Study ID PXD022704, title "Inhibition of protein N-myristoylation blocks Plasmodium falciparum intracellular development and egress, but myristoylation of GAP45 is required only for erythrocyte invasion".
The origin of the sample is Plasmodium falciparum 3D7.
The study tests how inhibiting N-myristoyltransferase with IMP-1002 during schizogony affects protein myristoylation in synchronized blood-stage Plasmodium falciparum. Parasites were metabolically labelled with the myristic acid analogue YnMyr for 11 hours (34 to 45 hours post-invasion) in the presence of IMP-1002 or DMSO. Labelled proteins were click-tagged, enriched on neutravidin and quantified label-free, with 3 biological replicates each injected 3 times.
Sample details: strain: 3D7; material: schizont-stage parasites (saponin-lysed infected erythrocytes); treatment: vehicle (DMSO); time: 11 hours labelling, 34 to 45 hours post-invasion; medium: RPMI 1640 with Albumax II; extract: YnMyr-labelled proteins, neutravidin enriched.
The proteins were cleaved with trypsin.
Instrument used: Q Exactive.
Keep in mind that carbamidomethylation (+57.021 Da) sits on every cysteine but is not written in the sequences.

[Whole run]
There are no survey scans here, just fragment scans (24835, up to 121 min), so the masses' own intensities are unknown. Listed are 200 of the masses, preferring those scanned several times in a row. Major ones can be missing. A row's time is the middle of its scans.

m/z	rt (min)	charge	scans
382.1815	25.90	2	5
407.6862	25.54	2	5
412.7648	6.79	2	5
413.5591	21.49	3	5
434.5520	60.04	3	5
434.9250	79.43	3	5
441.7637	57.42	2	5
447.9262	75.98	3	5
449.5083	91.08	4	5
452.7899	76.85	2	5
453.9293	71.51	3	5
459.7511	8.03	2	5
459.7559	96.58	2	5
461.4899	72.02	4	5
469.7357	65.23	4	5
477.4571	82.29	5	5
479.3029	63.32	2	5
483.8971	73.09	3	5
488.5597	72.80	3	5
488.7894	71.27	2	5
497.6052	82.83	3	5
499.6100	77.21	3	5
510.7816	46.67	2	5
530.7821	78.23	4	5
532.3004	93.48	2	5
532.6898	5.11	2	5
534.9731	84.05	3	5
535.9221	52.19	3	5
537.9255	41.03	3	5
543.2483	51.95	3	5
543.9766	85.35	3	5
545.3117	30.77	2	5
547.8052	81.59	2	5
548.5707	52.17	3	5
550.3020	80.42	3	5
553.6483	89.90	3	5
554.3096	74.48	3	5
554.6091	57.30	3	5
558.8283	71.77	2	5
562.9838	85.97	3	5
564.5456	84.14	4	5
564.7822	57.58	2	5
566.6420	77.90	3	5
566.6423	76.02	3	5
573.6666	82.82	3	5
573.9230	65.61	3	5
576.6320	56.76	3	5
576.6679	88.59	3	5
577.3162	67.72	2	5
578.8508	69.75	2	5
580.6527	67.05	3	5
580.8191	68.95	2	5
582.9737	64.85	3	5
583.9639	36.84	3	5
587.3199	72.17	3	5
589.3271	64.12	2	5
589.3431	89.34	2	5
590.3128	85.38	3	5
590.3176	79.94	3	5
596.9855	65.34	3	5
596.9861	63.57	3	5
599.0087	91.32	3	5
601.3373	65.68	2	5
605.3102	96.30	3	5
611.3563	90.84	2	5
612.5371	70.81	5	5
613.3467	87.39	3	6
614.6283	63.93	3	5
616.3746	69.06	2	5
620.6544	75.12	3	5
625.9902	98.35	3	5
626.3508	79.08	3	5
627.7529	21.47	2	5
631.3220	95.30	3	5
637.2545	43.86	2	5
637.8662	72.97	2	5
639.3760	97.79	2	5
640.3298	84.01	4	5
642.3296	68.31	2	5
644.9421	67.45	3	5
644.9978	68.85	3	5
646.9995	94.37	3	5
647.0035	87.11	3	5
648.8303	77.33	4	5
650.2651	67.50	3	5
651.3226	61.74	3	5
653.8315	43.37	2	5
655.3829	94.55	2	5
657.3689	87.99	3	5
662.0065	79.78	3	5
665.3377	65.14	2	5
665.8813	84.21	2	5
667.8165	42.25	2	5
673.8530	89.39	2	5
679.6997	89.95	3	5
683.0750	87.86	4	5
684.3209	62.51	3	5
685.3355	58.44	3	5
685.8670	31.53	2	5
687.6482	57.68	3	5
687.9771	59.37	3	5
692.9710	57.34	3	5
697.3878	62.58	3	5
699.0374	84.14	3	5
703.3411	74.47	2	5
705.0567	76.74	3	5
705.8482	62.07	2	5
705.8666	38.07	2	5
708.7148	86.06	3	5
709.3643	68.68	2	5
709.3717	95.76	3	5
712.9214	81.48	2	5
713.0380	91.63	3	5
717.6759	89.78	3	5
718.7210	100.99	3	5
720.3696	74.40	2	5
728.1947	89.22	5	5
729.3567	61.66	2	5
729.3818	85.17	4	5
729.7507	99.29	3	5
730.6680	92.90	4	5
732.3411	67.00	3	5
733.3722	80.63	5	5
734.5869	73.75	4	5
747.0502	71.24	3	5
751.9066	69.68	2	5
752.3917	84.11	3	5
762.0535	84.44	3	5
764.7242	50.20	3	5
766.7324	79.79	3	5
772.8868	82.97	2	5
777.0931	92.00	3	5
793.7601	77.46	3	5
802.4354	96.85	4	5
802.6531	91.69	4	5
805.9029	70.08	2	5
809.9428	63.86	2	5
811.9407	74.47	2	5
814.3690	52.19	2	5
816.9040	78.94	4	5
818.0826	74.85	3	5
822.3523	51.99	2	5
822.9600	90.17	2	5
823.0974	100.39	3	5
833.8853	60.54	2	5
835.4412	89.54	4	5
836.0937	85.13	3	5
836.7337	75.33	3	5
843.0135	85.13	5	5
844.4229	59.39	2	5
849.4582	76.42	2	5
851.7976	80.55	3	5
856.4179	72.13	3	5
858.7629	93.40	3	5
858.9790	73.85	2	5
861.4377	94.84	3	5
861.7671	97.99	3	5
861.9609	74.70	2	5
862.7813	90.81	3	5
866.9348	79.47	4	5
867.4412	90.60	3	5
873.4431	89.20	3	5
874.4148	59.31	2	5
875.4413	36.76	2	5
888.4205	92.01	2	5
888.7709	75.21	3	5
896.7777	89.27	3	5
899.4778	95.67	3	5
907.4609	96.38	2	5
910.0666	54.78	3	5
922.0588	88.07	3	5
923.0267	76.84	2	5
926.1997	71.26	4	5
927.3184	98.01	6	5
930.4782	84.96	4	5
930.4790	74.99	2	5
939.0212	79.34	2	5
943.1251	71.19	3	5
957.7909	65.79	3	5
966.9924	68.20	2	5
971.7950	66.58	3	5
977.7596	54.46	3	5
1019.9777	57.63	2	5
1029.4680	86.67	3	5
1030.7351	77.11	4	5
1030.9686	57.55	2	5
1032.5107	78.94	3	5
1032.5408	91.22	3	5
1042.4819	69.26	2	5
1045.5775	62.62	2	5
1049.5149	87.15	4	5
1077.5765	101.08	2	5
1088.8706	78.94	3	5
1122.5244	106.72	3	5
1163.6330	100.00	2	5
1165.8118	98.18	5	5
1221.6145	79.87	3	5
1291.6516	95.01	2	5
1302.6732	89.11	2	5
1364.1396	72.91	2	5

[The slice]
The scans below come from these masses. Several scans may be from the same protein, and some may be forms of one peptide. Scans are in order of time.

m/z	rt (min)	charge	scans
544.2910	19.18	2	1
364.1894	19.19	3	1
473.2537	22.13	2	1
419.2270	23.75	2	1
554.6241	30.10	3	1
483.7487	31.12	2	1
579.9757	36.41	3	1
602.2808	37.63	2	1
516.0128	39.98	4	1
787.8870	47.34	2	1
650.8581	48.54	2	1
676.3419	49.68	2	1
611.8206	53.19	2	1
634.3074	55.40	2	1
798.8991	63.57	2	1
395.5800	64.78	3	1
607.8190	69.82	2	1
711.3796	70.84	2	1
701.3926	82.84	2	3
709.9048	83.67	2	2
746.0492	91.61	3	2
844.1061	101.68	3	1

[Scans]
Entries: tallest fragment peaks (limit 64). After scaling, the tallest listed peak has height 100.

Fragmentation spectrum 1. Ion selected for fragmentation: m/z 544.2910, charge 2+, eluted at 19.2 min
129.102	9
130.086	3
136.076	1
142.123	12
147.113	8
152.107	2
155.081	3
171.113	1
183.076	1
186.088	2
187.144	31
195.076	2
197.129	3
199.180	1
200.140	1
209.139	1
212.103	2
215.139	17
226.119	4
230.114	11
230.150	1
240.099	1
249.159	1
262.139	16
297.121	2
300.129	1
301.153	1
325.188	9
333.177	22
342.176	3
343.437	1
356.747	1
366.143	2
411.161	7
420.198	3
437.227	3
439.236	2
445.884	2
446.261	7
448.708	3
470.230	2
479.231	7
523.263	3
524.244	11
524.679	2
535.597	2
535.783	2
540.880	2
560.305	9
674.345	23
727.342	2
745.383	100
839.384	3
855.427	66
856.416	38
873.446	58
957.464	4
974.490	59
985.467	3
Leading candidate: ITQANNIADK
Confidence: very strong
Could also be: none in contention
From: Reticulocyte-binding protein homolog 2a (RH2a, Q8IDX6) (or a close relative)
Annotated peaks:
y1-18 129.102
y1-17 130.086
y1 147.113
internal AN 186.088
a2 187.144
b2-18 197.129
internal TQ-18 212.103
b2 215.139
internal TQ 230.114
y2 262.139
internal ANN 300.129
internal TQA 301.153
b3-18 325.188
y3 333.177
internal NNI 342.176
y8^2 437.227
y4 446.261
y9-17^2 479.231
y5 560.305
y6 674.345
y7 745.383
y8-18 855.427
y8-17 856.416
y8 873.446
y9-17 957.464
y9 974.490

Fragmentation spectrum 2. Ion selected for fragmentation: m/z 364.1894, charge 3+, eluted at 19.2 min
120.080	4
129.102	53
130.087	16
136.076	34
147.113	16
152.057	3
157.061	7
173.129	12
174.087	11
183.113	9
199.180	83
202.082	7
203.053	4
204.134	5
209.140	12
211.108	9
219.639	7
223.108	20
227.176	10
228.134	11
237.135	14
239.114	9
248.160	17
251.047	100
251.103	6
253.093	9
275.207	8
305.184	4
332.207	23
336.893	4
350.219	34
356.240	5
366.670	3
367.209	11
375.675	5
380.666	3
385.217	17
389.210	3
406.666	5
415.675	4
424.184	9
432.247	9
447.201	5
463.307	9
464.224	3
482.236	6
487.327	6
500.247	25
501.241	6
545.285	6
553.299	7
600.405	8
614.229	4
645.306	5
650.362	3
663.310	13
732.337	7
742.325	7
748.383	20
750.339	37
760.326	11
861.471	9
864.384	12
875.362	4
Leading candidate: LLNSYDHTK
Confidence: very strong
Could also be: none in contention
From: Reticulocyte-binding protein homolog 2a (RH2a, Q8IDX6) (or a close relative)
Annotated peaks:
y1-18 129.102
y1-17 130.087
Imm-Y 136.076
y1 147.113
a2 199.180
b2 227.176
y2 248.160
y6-18^2 366.670
y3-18 367.209
y6^2 375.675
y3 385.217
y7-17^2 424.184
y4-18 482.236
y4 500.247
y5-18 645.306
y5 663.310
y6-18 732.337
y6 750.339
y7 864.384

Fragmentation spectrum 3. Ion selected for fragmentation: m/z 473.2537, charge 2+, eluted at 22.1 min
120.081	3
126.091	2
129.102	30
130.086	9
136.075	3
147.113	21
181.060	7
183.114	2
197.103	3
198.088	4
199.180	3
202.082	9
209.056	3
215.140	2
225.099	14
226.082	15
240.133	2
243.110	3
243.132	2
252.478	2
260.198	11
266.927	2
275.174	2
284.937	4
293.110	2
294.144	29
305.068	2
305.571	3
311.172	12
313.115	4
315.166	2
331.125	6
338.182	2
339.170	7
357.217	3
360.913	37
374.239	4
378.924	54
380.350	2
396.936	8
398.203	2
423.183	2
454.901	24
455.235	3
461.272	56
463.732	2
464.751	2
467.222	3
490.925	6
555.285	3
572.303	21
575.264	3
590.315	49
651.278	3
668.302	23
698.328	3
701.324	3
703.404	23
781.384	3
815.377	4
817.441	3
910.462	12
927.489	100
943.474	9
Leading candidate: QNIESNLK
Confidence: very strong
Could also be: none in contention
From: Reticulocyte-binding protein homolog 2a (RH2a, Q8IDX6) (or a close relative)
Annotated peaks:
y1-18 129.102
y1-17 130.086
y1 147.113
b2-18 225.099
b2-17 226.082
b2 243.110
y2 260.198
internal ESN-18 313.115
internal SNL 315.166
internal ESN 331.125
b3-18 338.182
b3-17 339.170
y3-17 357.217
y3 374.239
y4 461.272
b4-18 467.222
y5-18 572.303
y5 590.315
b6-18 668.302
y6 703.404
b7-18 781.384
y7 817.441

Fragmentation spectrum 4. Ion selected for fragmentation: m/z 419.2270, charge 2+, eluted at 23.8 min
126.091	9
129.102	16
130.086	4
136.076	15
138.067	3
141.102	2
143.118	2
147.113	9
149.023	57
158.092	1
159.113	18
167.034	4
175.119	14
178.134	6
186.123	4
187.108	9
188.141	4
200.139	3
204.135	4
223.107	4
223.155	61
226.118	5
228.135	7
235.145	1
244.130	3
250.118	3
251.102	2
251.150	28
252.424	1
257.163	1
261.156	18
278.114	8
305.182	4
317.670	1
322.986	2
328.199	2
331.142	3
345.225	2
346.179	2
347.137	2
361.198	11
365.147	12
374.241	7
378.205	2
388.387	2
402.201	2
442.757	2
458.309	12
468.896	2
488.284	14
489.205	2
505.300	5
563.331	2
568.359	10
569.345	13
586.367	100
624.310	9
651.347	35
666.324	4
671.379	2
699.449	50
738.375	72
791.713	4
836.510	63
Leading candidate: VSYNLNK
Confidence: very strong
Could also be: none in contention
From: Reticulocyte-binding protein homolog 2a (RH2a, Q8IDX6) (or a close relative)
Annotated peaks:
y1-18 129.102
y1-17 130.086
Imm-Y 136.076
y1 147.113
a2 159.113
b2 187.108
y2-17 244.130
y2 261.156
internal SYN-18 347.137
internal SYN 365.147
y3 374.241
y4 488.284
y5 651.347
y6 738.375
Probably co-isolated: HIQLAVR/2 at m/z 418.76, with y1 175.119, b2 251.150, y3 345.225, y4 458.309, b5 563.331, y5 586.367, y6 699.449

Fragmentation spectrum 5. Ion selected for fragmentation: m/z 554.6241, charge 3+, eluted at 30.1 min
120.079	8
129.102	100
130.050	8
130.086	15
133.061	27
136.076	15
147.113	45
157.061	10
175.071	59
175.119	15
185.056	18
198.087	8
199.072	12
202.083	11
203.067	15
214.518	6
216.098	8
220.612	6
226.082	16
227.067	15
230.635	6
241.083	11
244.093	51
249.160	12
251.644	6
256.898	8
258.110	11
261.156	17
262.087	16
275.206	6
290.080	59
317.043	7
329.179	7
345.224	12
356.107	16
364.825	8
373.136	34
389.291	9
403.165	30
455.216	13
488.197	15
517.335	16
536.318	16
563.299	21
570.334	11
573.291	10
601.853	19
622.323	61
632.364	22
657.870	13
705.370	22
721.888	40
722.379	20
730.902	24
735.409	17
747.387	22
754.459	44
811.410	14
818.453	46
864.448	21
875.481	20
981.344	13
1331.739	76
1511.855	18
Leading candidate: DSQETLIKDDELKK
Confidence: very strong
Could also be: none in contention
From: Reticulocyte-binding protein homolog 2a (RH2a, Q8IDX6) (or a close relative)
Annotated peaks:
y1-18 129.102
y1-17 130.086
y1 147.113
a2 175.071
b2-18 185.056
b2 203.067
y2 275.206
internal KDDE 488.197
y4 517.335
y10^2 601.853
y5 632.364
y12-17^2 721.888
y6 747.387
y7 875.481
y11 1331.739

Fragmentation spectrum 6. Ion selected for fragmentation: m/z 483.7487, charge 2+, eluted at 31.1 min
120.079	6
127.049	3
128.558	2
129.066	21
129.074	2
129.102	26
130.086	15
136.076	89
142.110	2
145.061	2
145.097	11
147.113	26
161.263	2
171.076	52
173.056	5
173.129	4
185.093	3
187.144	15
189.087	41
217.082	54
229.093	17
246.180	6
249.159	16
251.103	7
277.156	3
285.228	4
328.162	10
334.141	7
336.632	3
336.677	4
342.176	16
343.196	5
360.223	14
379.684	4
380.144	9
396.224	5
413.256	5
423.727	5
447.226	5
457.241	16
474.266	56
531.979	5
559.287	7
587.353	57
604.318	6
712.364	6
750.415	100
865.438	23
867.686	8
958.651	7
Leading candidate: TDYLNNVK
Confidence: very strong
Could also be: none in contention
From: Reticulocyte-binding protein homolog 2a (RH2a, Q8IDX6) (or a close relative)
Annotated peaks:
y1-18 129.102
y1-17 130.086
Imm-Y 136.076
y1 147.113
a2 189.087
b2 217.082
internal NN 229.093
y2 246.180
internal YL-28 249.159
internal YL 277.156
internal NNV 328.162
internal LNN 342.176
y3-17 343.196
y3 360.223
b3 380.144
y4-17 457.241
y4 474.266
y5 587.353
y6 750.415
y7 865.438

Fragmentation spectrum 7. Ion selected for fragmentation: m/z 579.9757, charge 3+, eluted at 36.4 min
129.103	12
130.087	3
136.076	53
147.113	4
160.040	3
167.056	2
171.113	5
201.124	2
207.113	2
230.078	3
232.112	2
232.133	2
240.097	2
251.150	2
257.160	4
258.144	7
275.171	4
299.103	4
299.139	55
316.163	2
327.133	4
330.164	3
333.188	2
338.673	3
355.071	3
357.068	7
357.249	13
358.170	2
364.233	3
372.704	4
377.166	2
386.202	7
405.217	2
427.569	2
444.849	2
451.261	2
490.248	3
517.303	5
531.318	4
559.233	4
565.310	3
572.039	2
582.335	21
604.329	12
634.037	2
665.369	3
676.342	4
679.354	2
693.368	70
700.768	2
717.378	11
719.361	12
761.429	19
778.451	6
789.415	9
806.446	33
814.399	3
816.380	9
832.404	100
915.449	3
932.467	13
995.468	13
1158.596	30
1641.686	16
Leading candidate: ILHSNQLVNDSLEQK
Confidence: very strong
Could also be: none in contention
From: Reticulocyte-binding protein homolog 2a (RH2a, Q8IDX6)
Annotated peaks:
y1-18 129.103
y1-17 130.087
y1 147.113
y2-18 257.160
y2-17 258.144
y2 275.171
internal SLE 330.164
b6-17^2 338.673
b3 364.233
y3-18 386.202
b4 451.261
y4 517.303
b5 565.310
y5 604.329
a6 665.369
b6-17 676.342
b6 693.368
y6 719.361
a7 778.451
b7-17 789.415
b7 806.446
y7-17 816.380
y8-17 915.449
y8 932.467

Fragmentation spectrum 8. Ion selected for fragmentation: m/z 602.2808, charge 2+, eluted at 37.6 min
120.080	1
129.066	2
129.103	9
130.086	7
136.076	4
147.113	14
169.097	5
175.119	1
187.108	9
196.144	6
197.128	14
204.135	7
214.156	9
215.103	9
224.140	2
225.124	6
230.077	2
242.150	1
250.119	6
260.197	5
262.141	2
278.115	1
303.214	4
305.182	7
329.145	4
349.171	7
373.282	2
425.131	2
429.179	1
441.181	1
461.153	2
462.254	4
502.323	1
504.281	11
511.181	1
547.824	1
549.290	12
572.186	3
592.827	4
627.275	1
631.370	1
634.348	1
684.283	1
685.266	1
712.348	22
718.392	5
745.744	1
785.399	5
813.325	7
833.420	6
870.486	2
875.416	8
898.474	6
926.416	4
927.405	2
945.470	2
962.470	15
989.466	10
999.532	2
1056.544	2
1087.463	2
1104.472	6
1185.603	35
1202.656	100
Leading candidate: VDNYYSLSDK
Confidence: very strong
Could also be: none in contention
From: Reticulocyte-binding protein homolog 2a (RH2a, Q8IDX6) (or a close relative)
Annotated peaks:
y1-18 129.103
y1-17 130.086
Imm-Y 136.076
y1 147.113
a2 187.108
b2 215.103
y2 262.141
b3 329.145
y3 349.171
y4 462.254
y5 549.290
y6 712.348
y7 875.416
y8 989.466
y9-17 1087.463
y9 1104.472
Probably co-isolated: QIEDSEEIIK/2 at m/z 602.31, with b2 242.150, y2 260.197, y3 373.282, y4 502.323, y5 631.370, y7 833.420, y8 962.470

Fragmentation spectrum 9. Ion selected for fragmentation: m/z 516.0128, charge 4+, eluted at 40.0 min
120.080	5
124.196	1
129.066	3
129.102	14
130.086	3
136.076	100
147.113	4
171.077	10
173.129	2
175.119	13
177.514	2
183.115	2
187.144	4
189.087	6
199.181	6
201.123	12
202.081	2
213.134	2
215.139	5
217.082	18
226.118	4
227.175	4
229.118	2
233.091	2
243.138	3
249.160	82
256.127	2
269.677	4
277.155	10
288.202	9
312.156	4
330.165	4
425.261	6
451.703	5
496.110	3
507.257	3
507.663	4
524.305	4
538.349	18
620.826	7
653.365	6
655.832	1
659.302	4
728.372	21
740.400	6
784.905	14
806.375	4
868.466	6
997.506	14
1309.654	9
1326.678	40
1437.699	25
Leading candidate: YITDIESNKEQSDLHLR
Confidence: very strong
Could also be: none in contention
From: Reticulocyte-binding protein homolog 2a (RH2a, Q8IDX6) (or a close relative)
Annotated peaks:
Imm-Y 136.076
y1 175.119
internal IT-28 187.144
internal TD-28 189.087
internal DI-28 201.123
internal SN 202.081
y3^2 213.134
internal IT 215.139
internal TD 217.082
internal DI 229.118
a2 249.160
y4^2 269.677
b2 277.155
y2 288.202
internal ITD-18 312.156
internal ITD 330.165
y3 425.261
y4 538.349
y5 653.365
y12^2 728.372
y6 740.400
y13^2 784.905
y7 868.466
y8 997.506
y11-17 1309.654
y11 1326.678
y12-18 1437.699

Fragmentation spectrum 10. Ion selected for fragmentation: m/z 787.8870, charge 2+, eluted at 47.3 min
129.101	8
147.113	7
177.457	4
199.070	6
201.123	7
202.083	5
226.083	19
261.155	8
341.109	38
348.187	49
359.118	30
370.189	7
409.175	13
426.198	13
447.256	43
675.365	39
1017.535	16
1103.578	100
Leading candidate: ENDISNNIDIVSNK
Confidence: very strong
Could also be: none in contention
From: Reticulocyte-binding protein homolog 2a (RH2a, Q8IDX6) (or a close relative)
Annotated peaks:
y1-18 129.101
y1 147.113
internal IS 201.123
internal SN 202.083
b2-18 226.083
y2 261.155
b3-18 341.109
y3 348.187
b3 359.118
y4 447.256
y6 675.365
y10 1103.578

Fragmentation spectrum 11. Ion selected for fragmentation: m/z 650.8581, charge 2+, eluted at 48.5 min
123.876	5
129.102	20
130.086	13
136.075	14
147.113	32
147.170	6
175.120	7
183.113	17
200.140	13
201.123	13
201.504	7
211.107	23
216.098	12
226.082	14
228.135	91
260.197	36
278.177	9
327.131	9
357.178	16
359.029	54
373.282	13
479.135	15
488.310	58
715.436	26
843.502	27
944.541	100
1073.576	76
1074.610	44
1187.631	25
Leading candidate: INETQNIDILK
Confidence: very strong
Could also be: none in contention
From: Reticulocyte-binding protein homolog 2a (RH2a, Q8IDX6) (or a close relative)
Annotated peaks:
y1-18 129.102
y1-17 130.086
y1 147.113
a2 200.140
b2-17 211.107
b2 228.135
y2 260.197
b3 357.178
y3 373.282
y4 488.310
y6 715.436
y7 843.502
y8 944.541
y9 1073.576
y10 1187.631

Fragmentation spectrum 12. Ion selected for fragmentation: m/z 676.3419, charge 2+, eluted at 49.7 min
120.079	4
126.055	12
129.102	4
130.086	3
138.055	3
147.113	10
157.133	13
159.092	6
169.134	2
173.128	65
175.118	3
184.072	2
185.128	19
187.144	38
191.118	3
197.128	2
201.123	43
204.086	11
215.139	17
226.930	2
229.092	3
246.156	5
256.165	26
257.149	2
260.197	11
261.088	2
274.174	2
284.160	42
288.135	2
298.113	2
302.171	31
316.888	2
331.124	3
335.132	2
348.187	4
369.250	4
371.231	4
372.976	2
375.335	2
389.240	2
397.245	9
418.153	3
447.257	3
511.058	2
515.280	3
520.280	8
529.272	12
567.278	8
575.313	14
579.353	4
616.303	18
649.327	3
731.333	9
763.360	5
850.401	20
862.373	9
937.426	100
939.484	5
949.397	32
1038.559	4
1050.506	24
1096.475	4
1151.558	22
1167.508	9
Leading candidate: SLTLSSNEMEIK
Confidence: very strong
Could also be: none in contention
From: Reticulocyte-binding protein homolog 2a (RH2a, Q8IDX6) (or a close relative)
Annotated peaks:
y1-18 129.102
y1-17 130.086
y1 147.113
a2 173.128
internal LT-28 187.144
internal LT-18 197.128
b2 201.123
internal LT 215.139
y2 260.197
internal EM 261.088
a3 274.174
b3-18 284.160
b3 302.171
internal SNE 331.124
y3-18 371.231
y3 389.240
b4-18 397.245
y4 520.280
y10-18^2 567.278
y5 649.327
y6 763.360
y7 850.401
y8 937.426
y9 1050.506
y10 1151.558
Probably co-isolated: AIAFSMDSPGEAR/2 at m/z 676.32, with y1 175.118, b2 185.128, y2 246.156, b3 256.165, y5 529.272, y6 616.303, y7 731.333, y8 862.373, y10 1096.475, y11 1167.508

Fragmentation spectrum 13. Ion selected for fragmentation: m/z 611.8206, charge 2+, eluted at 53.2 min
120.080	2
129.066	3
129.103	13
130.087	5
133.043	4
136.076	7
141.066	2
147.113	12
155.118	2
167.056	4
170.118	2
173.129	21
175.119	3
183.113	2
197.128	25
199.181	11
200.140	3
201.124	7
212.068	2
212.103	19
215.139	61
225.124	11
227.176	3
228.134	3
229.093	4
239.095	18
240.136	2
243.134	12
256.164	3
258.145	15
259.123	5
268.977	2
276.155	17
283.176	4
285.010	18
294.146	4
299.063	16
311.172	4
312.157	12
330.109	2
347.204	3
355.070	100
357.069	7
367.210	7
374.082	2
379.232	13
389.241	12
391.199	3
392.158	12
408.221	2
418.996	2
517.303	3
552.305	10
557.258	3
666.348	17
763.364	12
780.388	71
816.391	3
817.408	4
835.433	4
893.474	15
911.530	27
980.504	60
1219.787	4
Leading candidate: ELSLNNYIEK
Confidence: very strong
Could also be: none in contention
From: Reticulocyte-binding protein homolog 2a (RH2a, Q8IDX6) (or a close relative)
Annotated peaks:
y1-18 129.103
y1-17 130.087
Imm-Y 136.076
y1 147.113
internal LS-28 173.129
internal LS-18 183.113
internal LN-28 200.140
internal LS 201.124
a2 215.139
b2-18 225.124
internal LN 228.134
internal NN 229.093
b2 243.134
y2-18 258.145
y2 276.155
b3-18 312.157
y3 389.241
internal NYI 391.199
internal NNY 392.158
y4 552.305
y5 666.348
y6-17 763.364
y6 780.388
b7-18 816.391
y7 893.474
y8 980.504

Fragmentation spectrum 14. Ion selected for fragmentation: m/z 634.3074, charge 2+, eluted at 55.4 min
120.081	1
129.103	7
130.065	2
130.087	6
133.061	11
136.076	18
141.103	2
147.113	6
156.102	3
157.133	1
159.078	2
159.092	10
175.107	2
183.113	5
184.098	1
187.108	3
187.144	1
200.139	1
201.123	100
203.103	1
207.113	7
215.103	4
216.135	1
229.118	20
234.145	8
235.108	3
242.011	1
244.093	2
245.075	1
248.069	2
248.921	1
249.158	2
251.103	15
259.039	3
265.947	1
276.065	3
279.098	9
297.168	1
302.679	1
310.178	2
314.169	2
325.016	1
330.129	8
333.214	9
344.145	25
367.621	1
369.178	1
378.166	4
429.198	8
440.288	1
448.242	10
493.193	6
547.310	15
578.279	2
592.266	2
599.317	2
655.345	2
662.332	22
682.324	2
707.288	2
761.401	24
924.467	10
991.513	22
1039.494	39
Leading candidate: DIDYVDVDVSK
Confidence: very strong
Could also be: none in contention
From: Reticulocyte-binding protein homolog 2a (RH2a, Q8IDX6) (or a close relative)
Annotated peaks:
y1-18 129.103
y1-17 130.087
Imm-Y 136.076
y1 147.113
internal VS 187.108
a2 201.123
internal VD 215.103
y2-18 216.135
b2 229.118
y2 234.145
internal DY-28 251.103
internal DY 279.098
internal VDV 314.169
internal DVD 330.129
y3 333.214
b3 344.145
internal DYV 378.166
internal VDVD 429.198
y4 448.242
internal DYVD 493.193
y5 547.310
y6 662.332
y7 761.401
y8 924.467
y9 1039.494

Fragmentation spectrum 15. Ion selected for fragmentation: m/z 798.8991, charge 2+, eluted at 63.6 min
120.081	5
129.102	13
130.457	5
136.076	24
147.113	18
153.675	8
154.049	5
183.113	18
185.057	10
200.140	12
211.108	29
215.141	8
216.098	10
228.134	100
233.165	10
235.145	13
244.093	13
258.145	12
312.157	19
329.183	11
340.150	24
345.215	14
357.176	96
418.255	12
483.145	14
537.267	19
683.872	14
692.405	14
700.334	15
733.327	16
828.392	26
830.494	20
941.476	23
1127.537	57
Leading candidate: LNEIDAIQYNFEK
Confidence: very strong
Could also be: none in contention
From: Reticulocyte-binding protein homolog 2a (RH2a, Q8IDX6) (or a close relative)
Annotated peaks:
Imm-F 120.081
y1-18 129.102
Imm-Y 136.076
y1 147.113
a2 200.140
b2-17 211.108
internal NE-28 216.098
b2 228.134
internal NE 244.093
y2-18 258.145
a3 329.183
b3-17 340.150
b3 357.176
y4 537.267
y5 700.334
y6 828.392
y7 941.476
y9 1127.537

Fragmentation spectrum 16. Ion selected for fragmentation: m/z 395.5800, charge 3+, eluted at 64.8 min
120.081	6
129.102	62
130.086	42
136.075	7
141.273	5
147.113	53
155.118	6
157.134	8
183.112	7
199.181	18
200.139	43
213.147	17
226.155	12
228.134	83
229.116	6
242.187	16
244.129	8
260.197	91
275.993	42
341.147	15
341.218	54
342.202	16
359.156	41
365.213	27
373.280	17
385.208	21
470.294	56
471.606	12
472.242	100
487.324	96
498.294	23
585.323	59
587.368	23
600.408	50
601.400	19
Leading candidate: DKDLLINILK
Confidence: very strong
Could also be: none in contention
From: Reticulocyte-binding protein homolog 2a (RH2a, Q8IDX6) (or a close relative)
Annotated peaks:
y1-18 129.102
y1-17 130.086
y1 147.113
internal IN-28 200.139
internal IN 228.134
y2-18 242.187
b2 244.129
y2 260.197
b3-18 341.147
internal LIN 341.218
internal DLL 342.202
b3 359.156
y3 373.280
y4-17 470.294
b4 472.242
y4 487.324
b5 585.323
y5 600.408

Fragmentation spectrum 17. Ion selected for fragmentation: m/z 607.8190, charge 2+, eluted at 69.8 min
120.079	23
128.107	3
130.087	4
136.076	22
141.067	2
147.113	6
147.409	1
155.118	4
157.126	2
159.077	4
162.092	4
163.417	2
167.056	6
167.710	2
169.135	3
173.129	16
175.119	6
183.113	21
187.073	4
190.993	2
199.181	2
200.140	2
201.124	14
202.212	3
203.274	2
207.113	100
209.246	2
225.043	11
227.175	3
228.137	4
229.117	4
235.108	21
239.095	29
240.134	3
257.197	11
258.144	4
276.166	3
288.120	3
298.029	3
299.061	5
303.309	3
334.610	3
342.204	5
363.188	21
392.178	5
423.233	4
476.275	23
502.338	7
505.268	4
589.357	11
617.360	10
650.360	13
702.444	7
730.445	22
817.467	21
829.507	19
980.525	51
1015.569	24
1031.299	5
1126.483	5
Leading candidate: SFYDIIISEK
Confidence: very strong
Could also be: none in contention
From: Reticulocyte-binding protein homolog 2a (RH2a, Q8IDX6) (or a close relative)
Annotated peaks:
Imm-F 120.079
y1-17 130.087
Imm-Y 136.076
y1 147.113
internal IS-28 173.129
internal IS-18 183.113
internal II-28 199.181
internal IS 201.124
a2 207.113
internal II 227.175
internal DI 229.117
b2 235.108
y2-18 258.144
internal DII 342.204
y3 363.188
y4 476.275
internal YDII 505.268
y5 589.357
y6 702.444
y7 817.467
y8 980.525

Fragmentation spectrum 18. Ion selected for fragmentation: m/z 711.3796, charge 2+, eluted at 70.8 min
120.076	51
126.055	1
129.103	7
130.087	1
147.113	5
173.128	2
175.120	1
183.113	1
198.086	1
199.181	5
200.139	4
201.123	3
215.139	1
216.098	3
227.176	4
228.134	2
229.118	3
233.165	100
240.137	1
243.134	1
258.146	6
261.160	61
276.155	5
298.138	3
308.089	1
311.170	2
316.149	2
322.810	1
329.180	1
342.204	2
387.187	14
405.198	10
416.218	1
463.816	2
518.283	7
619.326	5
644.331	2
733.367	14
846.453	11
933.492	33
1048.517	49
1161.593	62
Leading candidate: FLLDSLNTIEEK
Confidence: very strong
Could also be: none in contention
From: Reticulocyte-binding protein homolog 2a (RH2a, Q8IDX6) (or a close relative)
Annotated peaks:
y1-18 129.103
y1-17 130.087
y1 147.113
internal SL-28 173.128
internal SL-18 183.113
internal NT-18 198.086
internal LL-28 199.181
internal LN-28 200.139
internal SL 201.123
internal TI 215.139
internal NT 216.098
internal LL 227.176
internal LN 228.134
internal LD 229.118
a2 233.165
internal IE 243.134
y2-18 258.146
b2 261.160
y2 276.155
internal LDS-18 298.138
internal LNT-18 311.170
internal LDS 316.149
internal LNT 329.180
internal LLD 342.204
y3-18 387.187
y3 405.198
y4 518.283
y5 619.326
y6 733.367
y7 846.453
y8 933.492
y9 1048.517
y10 1161.593

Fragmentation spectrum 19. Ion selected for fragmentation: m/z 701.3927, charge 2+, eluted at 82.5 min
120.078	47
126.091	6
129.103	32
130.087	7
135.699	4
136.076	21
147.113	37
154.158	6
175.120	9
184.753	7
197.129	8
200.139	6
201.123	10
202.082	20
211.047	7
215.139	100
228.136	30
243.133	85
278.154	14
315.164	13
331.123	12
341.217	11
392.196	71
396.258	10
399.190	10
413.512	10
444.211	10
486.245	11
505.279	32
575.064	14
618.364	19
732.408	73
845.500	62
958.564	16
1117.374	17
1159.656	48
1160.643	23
Leading candidate: IESNLLNILNMK
Confidence: very strong
Could also be: none in contention
From: Reticulocyte-binding protein homolog 2a (RH2a, Q8IDX6) (or a close relative)
Annotated peaks:
y1-18 129.103
y1-17 130.087
y1 147.113
internal NL-28 200.139
internal SN 202.082
a2 215.139
internal NL 228.136
b2 243.133
y2 278.154
internal SNL 315.164
internal ESN 331.123
internal NLL 341.217
y3 392.196
b4 444.211
y4 505.279
y5 618.364
y6 732.408
y7 845.500
y8 958.564
y10 1159.656

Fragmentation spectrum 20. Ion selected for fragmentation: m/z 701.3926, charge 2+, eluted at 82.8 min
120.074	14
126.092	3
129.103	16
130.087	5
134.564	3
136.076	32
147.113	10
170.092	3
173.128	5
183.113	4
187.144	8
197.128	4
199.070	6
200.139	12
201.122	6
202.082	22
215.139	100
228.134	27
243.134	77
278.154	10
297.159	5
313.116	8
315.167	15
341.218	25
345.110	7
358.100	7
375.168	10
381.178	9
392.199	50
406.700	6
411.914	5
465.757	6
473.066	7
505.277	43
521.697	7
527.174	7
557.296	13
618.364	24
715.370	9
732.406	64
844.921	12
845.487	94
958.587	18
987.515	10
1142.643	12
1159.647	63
The same precursor as scan 19 and at about the same time. Shared peaks include scan 19's y1, y2, y3, y4, y5, y6, y7 and y10.
Leading candidate: IESNLLNILNMK
Confidence: very strong
Could also be: none in contention
From: Reticulocyte-binding protein homolog 2a (RH2a, Q8IDX6) (or a close relative)
Annotated peaks:
y1-18 129.103
y1-17 130.087
y1 147.113
internal NL-28 200.139
internal SN 202.082
a2 215.139
internal NL 228.134
b2 243.134
y2 278.154
internal SNL 315.167
internal NLL 341.218
y3-17 375.168
y3 392.199
y4 505.277
b5 557.296
y5 618.364
y6-17 715.370
y6 732.406
y7 845.487
y8 958.587
y10-17 1142.643
y10 1159.647

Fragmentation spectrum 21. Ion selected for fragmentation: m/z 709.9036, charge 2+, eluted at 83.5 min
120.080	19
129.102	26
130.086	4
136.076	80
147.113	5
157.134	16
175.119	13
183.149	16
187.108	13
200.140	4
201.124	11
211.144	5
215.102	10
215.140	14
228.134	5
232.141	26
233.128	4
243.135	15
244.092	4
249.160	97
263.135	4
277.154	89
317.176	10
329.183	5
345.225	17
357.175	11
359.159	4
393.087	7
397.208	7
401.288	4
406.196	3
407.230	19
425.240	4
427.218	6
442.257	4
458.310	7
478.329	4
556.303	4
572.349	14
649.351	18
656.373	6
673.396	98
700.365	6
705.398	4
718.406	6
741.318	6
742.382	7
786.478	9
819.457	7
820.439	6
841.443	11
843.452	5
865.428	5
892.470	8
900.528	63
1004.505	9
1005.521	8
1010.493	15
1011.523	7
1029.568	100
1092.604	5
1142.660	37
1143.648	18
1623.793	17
Leading candidate: LYIENITNLLGR
Confidence: very strong
Could also be: none in contention
From: Reticulocyte-binding protein homolog 2a (RH2a, Q8IDX6) (or a close relative)
Annotated peaks:
Imm-Y 136.076
y1 175.119
internal NI-28 200.140
internal IT 215.140
internal NI 228.134
y2 232.141
internal IE 243.135
internal EN 244.092
a2 249.160
b2 277.154
internal NIT 329.183
y3 345.225
internal IEN 357.175
internal YIE 406.196
y8-17^2 442.257
y4 458.310
y5 572.349
y6-17 656.373
y6 673.396
y7 786.478
y8 900.528
y9 1029.568
y10 1142.660

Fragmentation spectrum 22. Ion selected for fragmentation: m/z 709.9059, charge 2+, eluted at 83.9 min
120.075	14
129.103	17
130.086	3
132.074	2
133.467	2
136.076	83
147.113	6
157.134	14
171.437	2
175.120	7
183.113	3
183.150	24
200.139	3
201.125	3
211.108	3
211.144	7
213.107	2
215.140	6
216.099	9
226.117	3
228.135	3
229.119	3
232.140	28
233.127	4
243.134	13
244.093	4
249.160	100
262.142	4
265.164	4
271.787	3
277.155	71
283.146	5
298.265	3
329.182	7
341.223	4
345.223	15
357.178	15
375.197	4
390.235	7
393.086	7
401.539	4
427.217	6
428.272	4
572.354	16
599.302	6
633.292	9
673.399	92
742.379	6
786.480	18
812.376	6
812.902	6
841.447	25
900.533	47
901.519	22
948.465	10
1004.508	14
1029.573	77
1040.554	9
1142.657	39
Same precursor as scan 21 and at about the same time. Shared peaks include scan 21's y2, y3, y5, y6, y7, y8, y9 and y10.
Leading candidate: LYIENITNLLGR
Confidence: very strong
Could also be: none in contention
From: Reticulocyte-binding protein homolog 2a (RH2a, Q8IDX6) (or a close relative)
Annotated peaks:
Imm-Y 136.076
y1 175.120
internal NI-28 200.139
internal IT 215.140
internal TN 216.099
internal NI 228.135
y2 232.140
internal IE 243.134
internal EN 244.093
a2 249.160
b2 277.155
internal NIT 329.182
y3 345.223
internal IEN 357.178
b3 390.235
y5 572.354
y6 673.399
y7 786.480
y8 900.533
y9 1029.573
y10 1142.657

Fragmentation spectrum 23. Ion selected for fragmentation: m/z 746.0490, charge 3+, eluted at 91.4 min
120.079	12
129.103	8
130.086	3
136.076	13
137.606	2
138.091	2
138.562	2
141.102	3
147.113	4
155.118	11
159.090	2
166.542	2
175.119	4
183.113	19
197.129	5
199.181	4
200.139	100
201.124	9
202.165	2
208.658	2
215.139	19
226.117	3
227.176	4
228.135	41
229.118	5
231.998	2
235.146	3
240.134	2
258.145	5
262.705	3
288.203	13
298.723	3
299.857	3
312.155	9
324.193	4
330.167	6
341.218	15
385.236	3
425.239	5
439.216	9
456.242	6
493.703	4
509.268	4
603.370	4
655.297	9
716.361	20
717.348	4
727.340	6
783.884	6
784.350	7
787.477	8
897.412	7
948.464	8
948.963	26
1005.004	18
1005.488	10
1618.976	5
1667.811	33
Leading candidate: NLIDITLNEANKIESEYEK
Confidence: very strong
Could also be: none in contention
From: Reticulocyte-binding protein homolog 2a (RH2a, Q8IDX6) (or a close relative)
Annotated peaks:
y1-18 129.103
y1-17 130.086
Imm-Y 136.076
y1 147.113
internal IT-18 197.129
internal LI-28 199.181
a2 200.139
internal ID-28 201.124
internal IT 215.139
internal LI 227.176
b2 228.135
internal ID 229.118
y2-18 258.145
internal DIT-18 312.155
b3-17 324.193
internal DIT 330.167
b3 341.218
y3 439.216
b4 456.242
y5 655.297
y12^2 727.340
y13^2 783.884
y6 784.350
y7 897.412
y16^2 948.464
y17^2 1005.004
y14 1667.811

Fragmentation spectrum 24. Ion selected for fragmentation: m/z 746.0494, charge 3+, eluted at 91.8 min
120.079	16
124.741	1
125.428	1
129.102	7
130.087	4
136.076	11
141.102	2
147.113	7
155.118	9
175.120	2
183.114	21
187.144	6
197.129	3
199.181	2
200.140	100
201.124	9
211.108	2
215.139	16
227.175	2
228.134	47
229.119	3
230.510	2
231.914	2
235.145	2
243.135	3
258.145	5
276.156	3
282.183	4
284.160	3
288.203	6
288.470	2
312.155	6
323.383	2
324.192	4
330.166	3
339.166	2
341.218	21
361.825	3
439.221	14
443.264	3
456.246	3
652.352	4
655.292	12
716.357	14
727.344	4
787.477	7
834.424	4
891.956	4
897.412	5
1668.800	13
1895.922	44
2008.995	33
The same precursor as scan 23 and at about the same time. The peaks in common include scan 23's b2, b3, b4, y1, y3, y5, y7 and y12^2.
Leading candidate: NLIDITLNEANKIESEYEK
Confidence: very strong
Could also be: none in contention
From: Reticulocyte-binding protein homolog 2a (RH2a, Q8IDX6) (or a close relative)
Annotated peaks:
y1-18 129.102
y1-17 130.087
Imm-Y 136.076
y1 147.113
internal IT-28 187.144
internal IT-18 197.129
internal LI-28 199.181
a2 200.140
internal ID-28 201.124
b2-17 211.108
internal IT 215.139
internal LI 227.175
b2 228.134
internal ID 229.119
internal IE 243.135
y2-18 258.145
y2 276.156
internal DIT-18 312.155
b3-17 324.192
internal DIT 330.166
b3 341.218
y3 439.221
b4 456.246
y5 655.292
y12^2 727.344
y7 897.412
y16 1895.922
y17 2008.995

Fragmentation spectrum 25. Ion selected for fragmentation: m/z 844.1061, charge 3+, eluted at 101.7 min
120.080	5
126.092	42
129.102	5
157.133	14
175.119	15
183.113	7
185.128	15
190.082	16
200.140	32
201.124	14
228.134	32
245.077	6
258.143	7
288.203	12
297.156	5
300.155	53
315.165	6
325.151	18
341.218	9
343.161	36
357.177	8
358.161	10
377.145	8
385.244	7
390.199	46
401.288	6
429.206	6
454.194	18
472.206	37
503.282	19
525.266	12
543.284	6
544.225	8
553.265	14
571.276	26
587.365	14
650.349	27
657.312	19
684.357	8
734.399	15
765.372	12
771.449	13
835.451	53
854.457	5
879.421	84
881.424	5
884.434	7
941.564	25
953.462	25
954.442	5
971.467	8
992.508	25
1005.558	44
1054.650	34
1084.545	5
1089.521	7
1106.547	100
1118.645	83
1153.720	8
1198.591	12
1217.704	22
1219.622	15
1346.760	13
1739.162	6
Leading candidate: IADIDELNSLNLININDFINEK
Confidence: very strong
Could also be: none in contention
From: Reticulocyte-binding protein homolog 2a (RH2a, Q8IDX6) (or a close relative)
Annotated peaks:
Imm-F 120.080
y1-18 129.102
a2 157.133
b2 185.128
y2-18 258.143
internal LNS-18 297.156
b3 300.155
internal LNS 315.165
internal LNL 341.218
internal IND 343.161
internal ELN 357.177
internal IDE 358.161
internal NDF 377.145
y3 390.199
internal NSLN 429.206
internal DELN 472.206
y4 503.282
y5 650.349
b6 657.312
y6 765.372
y7 879.421
b8 884.434
b9-18 953.462
b9-17 954.442
b9 971.467
y8 992.508
b10 1084.545
y9-17 1089.521
y9 1106.547
b11 1198.591
y10 1219.622

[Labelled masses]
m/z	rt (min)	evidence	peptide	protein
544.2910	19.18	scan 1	ITQANNIADK	RH2a (or a close relative)
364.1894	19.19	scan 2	LLNSYDHTK	RH2a (or a close relative)
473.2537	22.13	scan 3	QNIESNLK	RH2a (or a close relative)
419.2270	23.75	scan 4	VSYNLNK	RH2a (or a close relative)
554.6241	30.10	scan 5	DSQETLIKDDELKK	RH2a (or a close relative)
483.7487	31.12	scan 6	TDYLNNVK	RH2a (or a close relative)
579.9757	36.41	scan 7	ILHSNQLVNDSLEQK	RH2a
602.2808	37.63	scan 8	VDNYYSLSDK	RH2a (or a close relative)
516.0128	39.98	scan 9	YITDIESNKEQSDLHLR	RH2a (or a close relative)
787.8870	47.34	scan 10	ENDISNNIDIVSNK	RH2a (or a close relative)
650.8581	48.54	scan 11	INETQNIDILK	RH2a (or a close relative)
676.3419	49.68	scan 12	SLTLSSNEMEIK	RH2a (or a close relative)
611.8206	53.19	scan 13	ELSLNNYIEK	RH2a (or a close relative)
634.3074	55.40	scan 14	DIDYVDVDVSK	RH2a (or a close relative)
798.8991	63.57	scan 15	LNEIDAIQYNFEK	RH2a (or a close relative)
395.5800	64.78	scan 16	DKDLLINILK	RH2a (or a close relative)
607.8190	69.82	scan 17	SFYDIIISEK	RH2a (or a close relative)
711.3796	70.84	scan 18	FLLDSLNTIEEK	RH2a (or a close relative)
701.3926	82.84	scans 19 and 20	IESNLLNILNMK	RH2a (or a close relative)
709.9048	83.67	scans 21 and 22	LYIENITNLLGR	RH2a (or a close relative)
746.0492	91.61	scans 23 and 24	NLIDITLNEANKIESEYEK	RH2a (or a close relative)
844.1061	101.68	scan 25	IADIDELNSLNLININDFINEK	RH2a (or a close relative)

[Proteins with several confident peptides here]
- Scans 1, 2, 3, 4, 5, 6, 7, 8, 9, 10, 11, 12, 13, 14, 15, 16, 17, 18, 19, 20, 21, 22, 23, 24 and 25: 22 peptides of Reticulocyte-binding protein homolog 2a (RH2a, Q8IDX6). These scans cover residues 383-392, 527-536, 546-555, 606-619, 623-630, 653-674, 681-687, 1025-1041, 1105-1114, 1219-1237, 1267-1277, 1461-1477, 1626-1637, 1676-1685, 1888-1899, 2052-2078, 2132-2143, 2345-2355, 2417-2428 and 2978-2992 of its 3130 residues. 21 of the peptides could also come from a close relative.